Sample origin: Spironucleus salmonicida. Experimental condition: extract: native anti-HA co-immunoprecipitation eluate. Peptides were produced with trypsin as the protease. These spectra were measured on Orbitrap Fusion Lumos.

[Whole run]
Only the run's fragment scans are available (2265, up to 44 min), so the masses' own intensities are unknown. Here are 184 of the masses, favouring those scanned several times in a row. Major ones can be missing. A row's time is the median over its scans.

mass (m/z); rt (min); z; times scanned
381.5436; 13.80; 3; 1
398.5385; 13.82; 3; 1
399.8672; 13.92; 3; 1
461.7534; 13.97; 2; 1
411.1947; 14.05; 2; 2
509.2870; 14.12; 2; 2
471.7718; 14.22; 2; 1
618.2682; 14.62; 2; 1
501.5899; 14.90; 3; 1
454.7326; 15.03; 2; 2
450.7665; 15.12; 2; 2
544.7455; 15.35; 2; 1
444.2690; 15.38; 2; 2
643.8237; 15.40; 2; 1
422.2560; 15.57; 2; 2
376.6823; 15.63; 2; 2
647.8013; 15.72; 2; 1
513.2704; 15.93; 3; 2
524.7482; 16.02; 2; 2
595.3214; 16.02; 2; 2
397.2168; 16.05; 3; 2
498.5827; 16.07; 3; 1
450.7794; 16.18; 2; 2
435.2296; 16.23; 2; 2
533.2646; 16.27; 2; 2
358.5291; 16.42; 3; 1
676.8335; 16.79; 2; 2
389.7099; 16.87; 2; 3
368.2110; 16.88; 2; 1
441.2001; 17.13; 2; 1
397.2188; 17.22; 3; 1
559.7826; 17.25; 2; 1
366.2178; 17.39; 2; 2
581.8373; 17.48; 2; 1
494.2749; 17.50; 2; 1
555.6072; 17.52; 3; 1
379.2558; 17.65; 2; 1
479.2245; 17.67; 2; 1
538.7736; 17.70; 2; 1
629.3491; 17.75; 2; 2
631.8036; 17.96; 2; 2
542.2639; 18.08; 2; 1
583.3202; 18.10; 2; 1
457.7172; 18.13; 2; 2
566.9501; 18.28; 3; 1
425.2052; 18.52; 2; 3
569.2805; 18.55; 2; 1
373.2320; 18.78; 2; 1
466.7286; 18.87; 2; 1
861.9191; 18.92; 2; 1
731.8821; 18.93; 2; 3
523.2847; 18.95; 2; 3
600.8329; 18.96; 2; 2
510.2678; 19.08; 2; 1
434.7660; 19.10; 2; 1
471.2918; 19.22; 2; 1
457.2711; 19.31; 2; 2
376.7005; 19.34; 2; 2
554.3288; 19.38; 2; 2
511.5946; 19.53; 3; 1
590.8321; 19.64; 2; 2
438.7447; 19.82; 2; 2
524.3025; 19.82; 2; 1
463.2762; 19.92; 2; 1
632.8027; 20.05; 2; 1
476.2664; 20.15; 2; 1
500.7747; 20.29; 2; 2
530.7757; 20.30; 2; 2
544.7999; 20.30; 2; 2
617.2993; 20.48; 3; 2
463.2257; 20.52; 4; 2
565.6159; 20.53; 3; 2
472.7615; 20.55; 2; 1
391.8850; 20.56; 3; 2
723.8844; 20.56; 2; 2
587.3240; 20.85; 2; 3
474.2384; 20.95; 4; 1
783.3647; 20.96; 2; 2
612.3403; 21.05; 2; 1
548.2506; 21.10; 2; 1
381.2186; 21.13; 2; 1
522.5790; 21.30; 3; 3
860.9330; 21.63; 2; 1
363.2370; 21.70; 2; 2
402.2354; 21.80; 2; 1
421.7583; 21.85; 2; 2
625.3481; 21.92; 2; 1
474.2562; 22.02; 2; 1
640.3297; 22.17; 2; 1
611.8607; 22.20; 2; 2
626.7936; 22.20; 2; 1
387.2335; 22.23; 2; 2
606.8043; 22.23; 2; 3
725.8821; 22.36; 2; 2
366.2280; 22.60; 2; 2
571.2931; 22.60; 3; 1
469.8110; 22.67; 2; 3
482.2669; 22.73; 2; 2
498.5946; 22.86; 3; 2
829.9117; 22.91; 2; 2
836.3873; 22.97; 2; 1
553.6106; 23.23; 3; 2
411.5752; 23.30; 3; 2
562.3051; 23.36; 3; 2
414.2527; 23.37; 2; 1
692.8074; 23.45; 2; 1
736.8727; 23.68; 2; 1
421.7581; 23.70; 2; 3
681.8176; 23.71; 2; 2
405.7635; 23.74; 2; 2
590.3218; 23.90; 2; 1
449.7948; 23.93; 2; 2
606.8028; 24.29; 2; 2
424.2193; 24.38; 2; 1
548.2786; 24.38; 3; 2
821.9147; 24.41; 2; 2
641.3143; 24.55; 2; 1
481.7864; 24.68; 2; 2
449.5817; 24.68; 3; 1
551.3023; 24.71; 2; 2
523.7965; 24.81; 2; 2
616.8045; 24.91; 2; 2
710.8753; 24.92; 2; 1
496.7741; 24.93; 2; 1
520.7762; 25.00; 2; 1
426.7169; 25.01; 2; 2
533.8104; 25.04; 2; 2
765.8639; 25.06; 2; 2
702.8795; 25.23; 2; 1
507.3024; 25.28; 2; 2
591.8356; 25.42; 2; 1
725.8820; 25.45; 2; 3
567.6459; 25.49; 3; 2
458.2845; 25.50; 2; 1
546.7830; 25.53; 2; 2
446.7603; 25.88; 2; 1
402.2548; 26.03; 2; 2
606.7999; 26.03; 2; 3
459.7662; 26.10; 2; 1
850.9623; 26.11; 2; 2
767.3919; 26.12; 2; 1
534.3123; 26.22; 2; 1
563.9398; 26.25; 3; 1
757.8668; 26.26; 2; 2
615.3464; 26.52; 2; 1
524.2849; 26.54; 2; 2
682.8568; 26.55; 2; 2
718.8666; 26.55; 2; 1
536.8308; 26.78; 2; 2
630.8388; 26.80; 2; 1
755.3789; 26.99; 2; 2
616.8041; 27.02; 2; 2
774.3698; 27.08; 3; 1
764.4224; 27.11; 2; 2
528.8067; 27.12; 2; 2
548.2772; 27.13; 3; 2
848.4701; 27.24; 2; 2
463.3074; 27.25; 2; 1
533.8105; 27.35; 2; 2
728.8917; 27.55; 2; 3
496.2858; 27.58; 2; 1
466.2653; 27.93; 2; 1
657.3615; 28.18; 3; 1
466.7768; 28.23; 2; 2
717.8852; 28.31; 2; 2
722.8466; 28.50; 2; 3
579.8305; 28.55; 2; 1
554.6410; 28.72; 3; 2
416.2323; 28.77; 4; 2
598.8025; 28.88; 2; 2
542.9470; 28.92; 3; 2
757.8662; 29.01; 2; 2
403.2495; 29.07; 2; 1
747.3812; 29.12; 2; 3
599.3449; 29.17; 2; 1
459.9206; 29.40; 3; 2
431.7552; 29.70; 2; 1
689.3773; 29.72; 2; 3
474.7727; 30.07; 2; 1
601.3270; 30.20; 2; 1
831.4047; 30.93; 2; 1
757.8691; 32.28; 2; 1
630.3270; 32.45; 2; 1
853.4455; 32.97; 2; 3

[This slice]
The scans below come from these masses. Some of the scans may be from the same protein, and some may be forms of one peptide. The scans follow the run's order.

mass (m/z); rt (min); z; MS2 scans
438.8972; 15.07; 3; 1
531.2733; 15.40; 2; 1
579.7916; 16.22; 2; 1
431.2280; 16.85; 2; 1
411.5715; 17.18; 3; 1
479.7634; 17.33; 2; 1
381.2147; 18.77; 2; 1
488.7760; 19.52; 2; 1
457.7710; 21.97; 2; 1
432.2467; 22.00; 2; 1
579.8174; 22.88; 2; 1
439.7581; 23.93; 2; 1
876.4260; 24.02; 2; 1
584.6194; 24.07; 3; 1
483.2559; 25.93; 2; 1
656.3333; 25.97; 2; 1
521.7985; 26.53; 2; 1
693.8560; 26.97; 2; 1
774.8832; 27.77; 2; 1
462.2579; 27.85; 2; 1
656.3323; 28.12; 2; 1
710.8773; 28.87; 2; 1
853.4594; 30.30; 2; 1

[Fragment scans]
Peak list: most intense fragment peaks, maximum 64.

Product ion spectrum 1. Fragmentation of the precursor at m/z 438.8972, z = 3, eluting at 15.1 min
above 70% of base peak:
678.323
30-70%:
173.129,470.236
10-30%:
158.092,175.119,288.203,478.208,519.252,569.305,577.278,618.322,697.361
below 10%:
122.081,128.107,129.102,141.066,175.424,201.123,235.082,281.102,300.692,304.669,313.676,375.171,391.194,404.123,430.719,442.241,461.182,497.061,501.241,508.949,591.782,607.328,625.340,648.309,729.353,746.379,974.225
Identified fragments:
b4	470.236
b5	569.305
y5	618.322
y1	175.119
y4	519.252
b6	697.361
y1-NH3	158.092
y6-NH3	729.353
y6	746.379
y3	391.194
a4	442.241
y4-H2O	501.241
Ranked matches:
1) RSPEVQVQTDR (prob. 0.99)
Source protein: ZZ-type domain-containing protein (SS50377_12575, V6LUI3)

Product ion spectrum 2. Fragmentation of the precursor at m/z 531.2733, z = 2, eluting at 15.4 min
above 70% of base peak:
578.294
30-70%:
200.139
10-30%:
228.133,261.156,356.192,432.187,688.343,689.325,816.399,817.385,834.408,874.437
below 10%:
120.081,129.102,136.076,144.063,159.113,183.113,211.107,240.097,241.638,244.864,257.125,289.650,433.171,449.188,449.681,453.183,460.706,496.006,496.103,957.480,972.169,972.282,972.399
Identified fragments:
y5	578.294
a2	200.139
y7	834.408
y6-NH3	689.325
b3	356.192
y7-NH3	817.385
y2	261.156
b2	228.133
internal PGYN	432.187
y1-H2O	129.102
y5^2	289.650
b2-NH3	211.107
internal QQ	257.125
imm. Y	136.076
Ranked matches:
1) NLQQPGYNK (prob. 0.99)
Source protein: Kinase, CDC7 (SS50377_16552, V6LGT2)

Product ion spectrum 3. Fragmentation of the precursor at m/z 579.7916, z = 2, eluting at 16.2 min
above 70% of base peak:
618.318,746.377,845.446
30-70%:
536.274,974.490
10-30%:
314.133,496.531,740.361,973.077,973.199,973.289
Against scan 1, the neutral mass is about 156.10 Da lighter. The peaks in common include scan 1's y5 and y6. Moved by the same mass: that scan's b4 to 314.133 (b3 here).
Identified fragments:
y6	746.377
y7	845.446
y5	618.318
y8	974.490
y9^2	536.274
b3	314.133
Ranked matches:
1) SPEVQVQTDR (prob. 0.99)
Source protein: ZZ-type domain-containing protein (SS50377_12575, V6LUI3)

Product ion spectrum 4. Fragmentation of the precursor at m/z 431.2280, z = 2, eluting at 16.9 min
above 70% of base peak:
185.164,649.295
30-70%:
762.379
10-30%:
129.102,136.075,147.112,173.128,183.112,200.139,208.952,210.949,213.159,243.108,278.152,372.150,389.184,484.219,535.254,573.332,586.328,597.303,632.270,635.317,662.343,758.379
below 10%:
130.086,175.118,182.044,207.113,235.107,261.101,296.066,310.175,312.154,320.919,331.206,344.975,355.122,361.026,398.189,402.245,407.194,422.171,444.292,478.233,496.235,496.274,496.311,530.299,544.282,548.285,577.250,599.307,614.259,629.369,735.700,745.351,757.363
Identified fragments:
y6	649.295
a2	185.164
y7	762.379
y5	535.254
y2	278.152
y3-H2O	389.184
y6-NH3	632.270
b2	213.159
y1	147.112
y1-H2O	129.102
internal NGAE	372.150
internal NGA	243.108
y1-NH3	130.086
b3-NH3	310.175
y3	407.194
y4	478.233
y7-NH3	745.351
Ranked matches:
1) VLNGAEMK (prob. 0.99)
Source protein: Uncharacterized protein (SS50377_24564, A0A9P8LQL1)

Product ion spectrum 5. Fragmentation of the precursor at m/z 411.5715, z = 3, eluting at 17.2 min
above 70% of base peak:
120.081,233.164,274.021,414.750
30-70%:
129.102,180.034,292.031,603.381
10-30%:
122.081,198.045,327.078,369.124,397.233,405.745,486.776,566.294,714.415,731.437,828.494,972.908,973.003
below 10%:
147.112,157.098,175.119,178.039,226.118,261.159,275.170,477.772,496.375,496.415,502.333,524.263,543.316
Identified fragments:
y7^2	414.750
imm. F	120.081
a2	233.164
y5	603.381
y1-H2O	129.102
y7	828.494
y6-NH3	714.415
y9^2	486.776
y6	731.437
y7-H2O^2	405.745
y4	502.333
y9-H2O^2	477.772
y10^2	543.316
y2	275.170
internal PQ	226.118
y1	147.112
b2	261.159
Ranked matches:
1) FIGSPQTVKQK (prob. 0.99)
Source protein: Uncharacterized protein (SS50377_24564, A0A9P8LQL1)

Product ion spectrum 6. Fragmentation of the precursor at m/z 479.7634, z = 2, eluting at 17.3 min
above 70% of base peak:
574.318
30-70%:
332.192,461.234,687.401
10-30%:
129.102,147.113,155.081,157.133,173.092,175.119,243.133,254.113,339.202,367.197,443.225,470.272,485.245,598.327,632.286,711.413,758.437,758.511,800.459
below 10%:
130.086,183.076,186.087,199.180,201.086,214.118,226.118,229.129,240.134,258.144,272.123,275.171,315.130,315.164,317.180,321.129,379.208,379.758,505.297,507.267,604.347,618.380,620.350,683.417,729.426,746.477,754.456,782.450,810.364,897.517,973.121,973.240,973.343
Identified fragments:
y5	574.318
y4	461.234
y3	332.192
y6	687.401
y7	758.437
y1-H2O	129.102
a2	173.092
y1	147.113
y4-H2O	443.225
b4-H2O	367.197
b3-H2O	254.113
internal IE	243.133
y1-NH3	130.086
b3	272.123
b2	201.086
b2-H2O	183.076
y2-NH3	258.144
internal GQ	186.087
y2	275.171
y3-NH3	315.164
internal EGQ	315.130
Ranked matches:
1) EAAIIEGQK (prob. 0.99)
Source protein: Uncharacterized protein (SS50377_24564, A0A9P8LQL1)
Probable second peptide in the scan: RAQELLAR (2+, m/z 478.78): y1 175.119, b4 485.245, b5 598.327, b6 711.413, y6 729.426, b7 782.450, y7 800.459

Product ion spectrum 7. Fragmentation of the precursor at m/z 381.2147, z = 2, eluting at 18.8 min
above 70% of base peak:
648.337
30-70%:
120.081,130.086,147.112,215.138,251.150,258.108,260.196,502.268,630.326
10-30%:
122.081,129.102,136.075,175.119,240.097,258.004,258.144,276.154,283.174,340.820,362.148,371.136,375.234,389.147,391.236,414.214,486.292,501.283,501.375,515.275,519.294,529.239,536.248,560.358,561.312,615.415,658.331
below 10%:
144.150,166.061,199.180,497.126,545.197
Identified fragments: -
Ranked matches: none found

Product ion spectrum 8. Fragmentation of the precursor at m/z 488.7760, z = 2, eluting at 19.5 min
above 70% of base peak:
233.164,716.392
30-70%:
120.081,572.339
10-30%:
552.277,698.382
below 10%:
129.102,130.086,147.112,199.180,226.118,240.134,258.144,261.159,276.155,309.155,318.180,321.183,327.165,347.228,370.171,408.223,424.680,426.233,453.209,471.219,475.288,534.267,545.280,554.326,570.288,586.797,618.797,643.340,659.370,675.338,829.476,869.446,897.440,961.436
Against scan 5, the neutral mass is about 256.16 Da lighter. Recurring here: scan 5's b2 and y1. Shifted by that mass: that scan's y5 to 347.228 (y3 here), y6 to 475.288 (y4 here), y7 to 572.339 (y5 here).
Identified fragments:
y7	716.392
a2	233.164
imm. F	120.081
y5	572.339
y7-H2O	698.382
b2	261.159
y8	829.476
internal PQ	226.118
y3	347.228
internal PQT	327.165
internal PQT-H2O	309.155
y6	659.370
internal IGS	258.144
y1	147.112
y1-NH3	130.086
y1-H2O	129.102
y5-H2O	554.326
internal PQTV	426.233
internal GSPQ	370.171
b3	318.180
y4	475.288
y6-H2O^2	321.183
internal IGS-H2O	240.134
Ranked matches:
1) FIGSPQTVK (prob. 0.99)
Source protein: Uncharacterized protein (SS50377_24564, A0A9P8LQL1)

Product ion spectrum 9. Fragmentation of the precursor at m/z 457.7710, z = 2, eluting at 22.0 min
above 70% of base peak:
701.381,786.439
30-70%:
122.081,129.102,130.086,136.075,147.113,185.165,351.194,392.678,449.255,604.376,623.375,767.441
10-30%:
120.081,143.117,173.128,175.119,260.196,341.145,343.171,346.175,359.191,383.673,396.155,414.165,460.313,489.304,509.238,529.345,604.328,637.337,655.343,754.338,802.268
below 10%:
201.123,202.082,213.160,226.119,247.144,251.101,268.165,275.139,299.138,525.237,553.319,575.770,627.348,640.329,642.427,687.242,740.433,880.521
Identified fragments:
y6	786.439
y1-H2O	129.102
y1	147.113
y5	623.375
y1-NH3	130.086
imm. Y	136.075
p-NH3^2	449.255
y2	260.196
internal YYS-H2O	396.155
b5	655.343
internal YYS	414.165
y4	460.313
b5-H2O	637.337
b2-NH3	275.139
a5	627.348
b4-NH3	525.237
Ranked matches:
1) KYYSLLK (prob. 0.95)
Source protein: Uncharacterized protein (SS50377_24564, A0A9P8LQL1)

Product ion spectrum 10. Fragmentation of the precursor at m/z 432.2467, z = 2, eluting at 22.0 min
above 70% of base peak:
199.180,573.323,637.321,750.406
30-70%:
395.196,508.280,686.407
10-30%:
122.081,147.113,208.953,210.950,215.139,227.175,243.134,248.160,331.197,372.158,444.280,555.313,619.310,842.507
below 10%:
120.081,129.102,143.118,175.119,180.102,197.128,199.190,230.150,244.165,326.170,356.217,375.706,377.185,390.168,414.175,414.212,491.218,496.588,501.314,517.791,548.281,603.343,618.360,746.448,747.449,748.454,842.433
Identified fragments:
y5	637.321
y6	750.406
a2	199.180
y5-CH4SO	573.323
y6-CH4SO	686.407
y4	508.280
y3	395.196
y2	248.160
b2	227.175
y5-H2O	619.310
y4-CH4SO	444.280
internal LE-CO	215.139
y3-CH4SO	331.197
internal LE	243.134
internal ELM(+15.99)-H2O	372.158
y1	147.113
internal ELM(+15.99)	390.168
b3	356.217
y1-H2O	129.102
y3-H2O	377.185
internal ELM(+15.99)T	491.218
y6^2	375.706
y2-H2O	230.150
Ranked matches:
1) ILELM(+15.99)TK (prob. 0.99)
Source protein: Uncharacterized protein (SS50377_24564, A0A9P8LQL1)

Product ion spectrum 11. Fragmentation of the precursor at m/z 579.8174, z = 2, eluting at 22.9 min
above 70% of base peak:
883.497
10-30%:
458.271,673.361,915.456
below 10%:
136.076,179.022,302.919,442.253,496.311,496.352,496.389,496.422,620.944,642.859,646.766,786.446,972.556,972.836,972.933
Identified fragments:
y8	883.497
y6	673.361
y4	458.271
y7	786.446
y8^2	442.253
Ranked matches:
1) QFPISQPVSR (prob. 0.90)
Source protein: Kinase, CDC7 (SS50377_16552, V6LGT2)

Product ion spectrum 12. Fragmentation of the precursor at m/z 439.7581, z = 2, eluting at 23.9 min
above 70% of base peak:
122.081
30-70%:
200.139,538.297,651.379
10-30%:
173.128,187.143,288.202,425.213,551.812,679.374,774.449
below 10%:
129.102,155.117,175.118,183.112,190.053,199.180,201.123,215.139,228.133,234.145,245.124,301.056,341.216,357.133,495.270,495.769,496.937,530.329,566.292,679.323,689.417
Identified fragments:
y5	651.379
y4	538.297
a2	200.139
y3	425.213
b2	228.133
y1	175.118
b3	341.216
y2-NH3	245.124
Ranked matches:
1) NLIIYSR (prob. 0.95)
Source protein: Vacuolar ATP synthase subunit B (SS50377_13022, V6LQL3)

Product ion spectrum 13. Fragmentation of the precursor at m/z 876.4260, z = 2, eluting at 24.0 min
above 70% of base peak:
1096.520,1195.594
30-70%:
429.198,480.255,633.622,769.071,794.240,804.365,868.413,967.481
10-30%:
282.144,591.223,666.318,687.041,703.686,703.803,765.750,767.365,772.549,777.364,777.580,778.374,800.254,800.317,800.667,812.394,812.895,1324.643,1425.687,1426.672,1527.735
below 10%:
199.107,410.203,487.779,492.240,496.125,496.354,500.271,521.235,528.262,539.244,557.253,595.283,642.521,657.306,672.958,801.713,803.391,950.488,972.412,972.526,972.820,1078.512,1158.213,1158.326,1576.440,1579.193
Identified fragments:
y10	1096.520
y11	1195.594
y8	868.413
y9	967.481
y4	480.255
internal PTTE	429.198
y15^2 iso1	812.895
y12	1324.643
y13	1425.687
y15^2	812.394
y7	767.365
y6	666.318
y15-H2O^2	803.391
internal PTTEV	528.262
y10-H2O	1078.512
b5-H2O	410.203
internal PT	199.107
y5	595.283
internal PTTEVE	657.306
b6-H2O	539.244
b6	557.253
Ranked matches:
1) GAPTTEVEVTTADGTFR (prob. 0.99)
Source protein: phosphopyruvate hydratase (SS50377_18523, V6LEX0)

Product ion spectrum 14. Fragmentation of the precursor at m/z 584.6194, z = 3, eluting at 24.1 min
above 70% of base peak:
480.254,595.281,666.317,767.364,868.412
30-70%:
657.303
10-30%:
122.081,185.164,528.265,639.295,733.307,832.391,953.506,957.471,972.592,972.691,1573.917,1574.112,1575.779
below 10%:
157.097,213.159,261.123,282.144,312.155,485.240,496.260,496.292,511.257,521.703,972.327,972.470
The same neutral mass as scan 13, in a different charge state and at about the same time. Recurring here: scan 13's y4, y5, y6, y7 and y8.
Identified fragments:
y5	595.281
y4	480.254
y7	767.364
y8	868.412
y6	666.317
internal PTTEVE	657.303
internal PTTEV	528.265
Ranked matches:
1) GAPTTEVEVTTADGTFR (prob. 0.90)
Source protein: phosphopyruvate hydratase (SS50377_18523, V6LEX0)

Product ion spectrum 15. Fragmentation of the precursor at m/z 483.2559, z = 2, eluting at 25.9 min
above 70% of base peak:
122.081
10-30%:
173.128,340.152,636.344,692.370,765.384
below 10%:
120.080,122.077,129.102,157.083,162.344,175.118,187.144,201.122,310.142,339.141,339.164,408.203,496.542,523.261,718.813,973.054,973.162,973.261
Identified fragments:
y6	765.384
a2	173.128
y5	636.344
imm. F	120.080
y4	523.261
y1	175.118
b2	201.122
Ranked matches:
1) SLELNFSR (prob. 0.99)
Source protein: Sec7 and transmembrane domain-containing protein (SS50377_13615, V6LNX2)

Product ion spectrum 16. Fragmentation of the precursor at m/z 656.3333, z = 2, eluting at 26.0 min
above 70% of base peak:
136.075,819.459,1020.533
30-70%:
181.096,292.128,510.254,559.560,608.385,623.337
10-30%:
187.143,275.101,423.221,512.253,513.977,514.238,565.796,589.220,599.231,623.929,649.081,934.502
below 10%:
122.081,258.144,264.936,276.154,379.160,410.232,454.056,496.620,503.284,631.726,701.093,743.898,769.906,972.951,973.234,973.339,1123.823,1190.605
Identified fragments:
y9	1020.533
y7	819.459
imm. Y	136.075
b2	292.128
y5	623.337
y4	510.254
b2-NH3	275.101
y10-H2O^2	565.796
y3	423.221
y7^2	410.232
y2	276.154
y2-H2O	258.144
b3	379.160
Ranked matches:
1) YQSNPVLSFEK (prob. 0.99)
Source protein: ZZ-type domain-containing protein (SS50377_12575, V6LUI3)

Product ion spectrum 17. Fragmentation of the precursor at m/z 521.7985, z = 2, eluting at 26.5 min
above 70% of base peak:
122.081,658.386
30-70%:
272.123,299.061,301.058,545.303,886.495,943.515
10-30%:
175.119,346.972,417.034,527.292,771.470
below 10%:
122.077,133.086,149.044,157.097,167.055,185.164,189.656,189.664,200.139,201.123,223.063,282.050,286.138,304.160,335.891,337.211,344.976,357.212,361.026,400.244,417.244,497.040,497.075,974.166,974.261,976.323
Identified fragments:
y5	658.386
y8	943.515
b3	272.123
y4	545.303
y7	886.495
y6	771.470
y1	175.119
y4-H2O	527.292
internal GDI	286.138
y3	417.244
b2	157.097
y2	304.160
Ranked matches:
1) VGDILQLER (prob. 0.99)
Source protein: glutamate--tRNA ligase (SS50377_11077, V6LYG6)

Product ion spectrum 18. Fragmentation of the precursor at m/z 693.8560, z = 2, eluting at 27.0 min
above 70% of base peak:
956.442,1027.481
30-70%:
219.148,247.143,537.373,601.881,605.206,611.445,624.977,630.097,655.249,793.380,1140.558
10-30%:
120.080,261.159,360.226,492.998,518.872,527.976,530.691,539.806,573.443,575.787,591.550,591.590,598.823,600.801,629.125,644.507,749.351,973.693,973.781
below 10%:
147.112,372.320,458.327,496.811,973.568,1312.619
Identified fragments:
y7	956.442
y8	1027.481
b2	247.143
a2	219.148
y6	793.380
y9	1140.558
b3	360.226
imm. F	120.080
internal FL	261.159
Ranked matches:
1) VFLAYTPEYQR (prob. 0.90)
Source protein: Kinase, CDC7 (SS50377_16552, V6LGT2)

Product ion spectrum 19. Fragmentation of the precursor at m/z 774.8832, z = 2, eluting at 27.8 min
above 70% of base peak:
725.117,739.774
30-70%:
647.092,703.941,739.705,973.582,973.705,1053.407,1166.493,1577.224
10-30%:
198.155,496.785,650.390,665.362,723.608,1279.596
Identified fragments:
y10	1166.493
y9	1053.407
y11	1279.596
Ranked matches:
1) GVLLLDDDMQQSSK (prob. 0.60)
Source protein: Kinase, CDC7 (SS50377_16552, V6LGT2), if the peptide is right

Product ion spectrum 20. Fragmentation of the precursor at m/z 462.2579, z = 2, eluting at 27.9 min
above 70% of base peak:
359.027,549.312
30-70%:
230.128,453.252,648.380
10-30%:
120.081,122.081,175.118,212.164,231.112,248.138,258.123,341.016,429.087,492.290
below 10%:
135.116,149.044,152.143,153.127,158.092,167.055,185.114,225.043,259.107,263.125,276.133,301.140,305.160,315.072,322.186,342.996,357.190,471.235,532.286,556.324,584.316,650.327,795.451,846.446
Identified fragments:
y5	549.312
y6	648.380
p-H2O^2	453.252
b2-H2O	258.123
y4	492.290
a2	248.138
imm. F	120.081
y1	175.118
y2-NH3	305.160
y7	795.451
y2	322.186
b2	276.133
b3-H2O	357.190
b2-NH3	259.107
b5-H2O	471.235
y5-NH3	532.286
y1-NH3	158.092
b6-H2O	584.316
Ranked matches:
1) QFVGGIFR (prob. 0.99)
Source protein: Uncharacterized protein (SS50377_24564, A0A9P8LQL1)

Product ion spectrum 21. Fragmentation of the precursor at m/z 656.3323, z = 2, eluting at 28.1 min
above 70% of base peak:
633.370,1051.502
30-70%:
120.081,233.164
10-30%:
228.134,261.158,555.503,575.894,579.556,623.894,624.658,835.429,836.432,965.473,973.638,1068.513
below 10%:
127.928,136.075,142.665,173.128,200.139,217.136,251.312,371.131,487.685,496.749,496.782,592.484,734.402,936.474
Identified fragments:
y5	633.370
y9	1051.502
a2	233.164
imm. F	120.081
b2	261.158
y7	835.429
Ranked matches:
1) FLSESDPIFTR (prob. 0.90)
Source protein: ZZ-type domain-containing protein (SS50377_12575, V6LUI3)

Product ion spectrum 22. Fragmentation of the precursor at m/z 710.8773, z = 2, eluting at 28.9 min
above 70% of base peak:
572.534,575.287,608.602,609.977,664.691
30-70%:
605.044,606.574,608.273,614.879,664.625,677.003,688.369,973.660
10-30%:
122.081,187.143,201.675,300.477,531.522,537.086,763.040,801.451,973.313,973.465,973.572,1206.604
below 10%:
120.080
Identified fragments:
y6	575.287
y7	688.369
y8	801.451
y11	1206.604
a2	187.143
imm. F	120.080
Ranked matches:
1) TIEEFIIGQGASR (prob. 0.90)
Source protein: glutamate--tRNA ligase (SS50377_11077, V6LYG6)

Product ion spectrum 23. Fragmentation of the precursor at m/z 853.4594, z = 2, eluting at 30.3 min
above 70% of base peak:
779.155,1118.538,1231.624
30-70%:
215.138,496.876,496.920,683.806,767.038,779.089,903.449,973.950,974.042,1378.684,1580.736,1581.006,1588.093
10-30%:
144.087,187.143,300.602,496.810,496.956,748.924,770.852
Identified fragments:
y10	1118.538
y11	1231.624
b2	215.138
y12	1378.684
y8	903.449
a2	187.143
Ranked matches:
1) TILFLNTSNSPTIER (prob. 0.90)
Source protein: Vacuolar ATP synthase subunit B (SS50377_13022, V6LQL3)

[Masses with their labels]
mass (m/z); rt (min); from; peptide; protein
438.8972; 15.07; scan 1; RSPEVQVQTDR; ZZ-type domain-containing protein (V6LUI3)
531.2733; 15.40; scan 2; NLQQPGYNK; Kinase, CDC7 (V6LGT2)
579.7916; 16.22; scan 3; SPEVQVQTDR; ZZ-type domain-containing protein (V6LUI3)
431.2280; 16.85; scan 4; VLNGAEMK; Uncharacterized protein (A0A9P8LQL1)
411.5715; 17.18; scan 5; FIGSPQTVKQK; Uncharacterized protein (A0A9P8LQL1)
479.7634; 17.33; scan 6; EAAIIEGQK; Uncharacterized protein (A0A9P8LQL1)
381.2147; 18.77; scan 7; unknown; -
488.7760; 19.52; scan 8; FIGSPQTVK; Uncharacterized protein (A0A9P8LQL1)
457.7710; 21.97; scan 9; KYYSLLK; Uncharacterized protein (A0A9P8LQL1)
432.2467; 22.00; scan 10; ILELM(+15.99)TK; Uncharacterized protein (A0A9P8LQL1)
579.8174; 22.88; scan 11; QFPISQPVSR; Kinase, CDC7 (V6LGT2)
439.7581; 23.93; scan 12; NLIIYSR; Vacuolar ATP synthase subunit B (V6LQL3)
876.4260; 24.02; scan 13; GAPTTEVEVTTADGTFR; phosphopyruvate hydratase (V6LEX0)
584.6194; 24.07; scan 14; GAPTTEVEVTTADGTFR; phosphopyruvate hydratase (V6LEX0)
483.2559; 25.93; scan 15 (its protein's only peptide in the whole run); SLELNFSR; Sec7 and transmembrane domain-containing protein (V6LNX2) (rests on one peptide)
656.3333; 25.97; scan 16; YQSNPVLSFEK; ZZ-type domain-containing protein (V6LUI3)
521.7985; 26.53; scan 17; VGDILQLER; glutamate--tRNA ligase (V6LYG6)
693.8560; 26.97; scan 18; VFLAYTPEYQR; Kinase, CDC7 (V6LGT2)
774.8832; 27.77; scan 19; GVLLLDDDMQQSSK (uncertain); Kinase, CDC7 (V6LGT2), if the peptide is right
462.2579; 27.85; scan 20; QFVGGIFR; Uncharacterized protein (A0A9P8LQL1)
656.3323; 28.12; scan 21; FLSESDPIFTR; ZZ-type domain-containing protein (V6LUI3)
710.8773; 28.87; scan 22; TIEEFIIGQGASR; glutamate--tRNA ligase (V6LYG6)
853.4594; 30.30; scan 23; TILFLNTSNSPTIER; Vacuolar ATP synthase subunit B (V6LQL3)

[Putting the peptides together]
- Scans 1, 3, 16 and 21: 4 peptides of ZZ-type domain-containing protein (SS50377_12575, V6LUI3). These scans cover residues 1073-1083, 1410-1420 and 1491-1501 of its 1581 residues.
- Scans 2, 11 and 18: 3 peptides of Kinase, CDC7 (SS50377_16552, V6LGT2). These scans cover residues 27-37, 190-199 and 809-817 of its 1348 residues. Scan 19 may belong here too.
- Scans 4, 5, 6, 8, 9, 10 and 20: 7 peptides of Uncharacterized protein (SS50377_24564, A0A9P8LQL1). These scans cover residues 1340-1348, 1640-1646, 1650-1656, 1706-1716, 1718-1725 and 1753-1760 of its 1768 residues.
- Scans 12 and 23: 2 peptides of Vacuolar ATP synthase subunit B (SS50377_13022, V6LQL3). These scans cover residues 218-232 and 383-389 of its 555 residues.
- Scans 17 and 22: 2 peptides of glutamate--tRNA ligase (SS50377_11077, V6LYG6). These scans cover residues 434-446 and 617-625 of its 661 residues.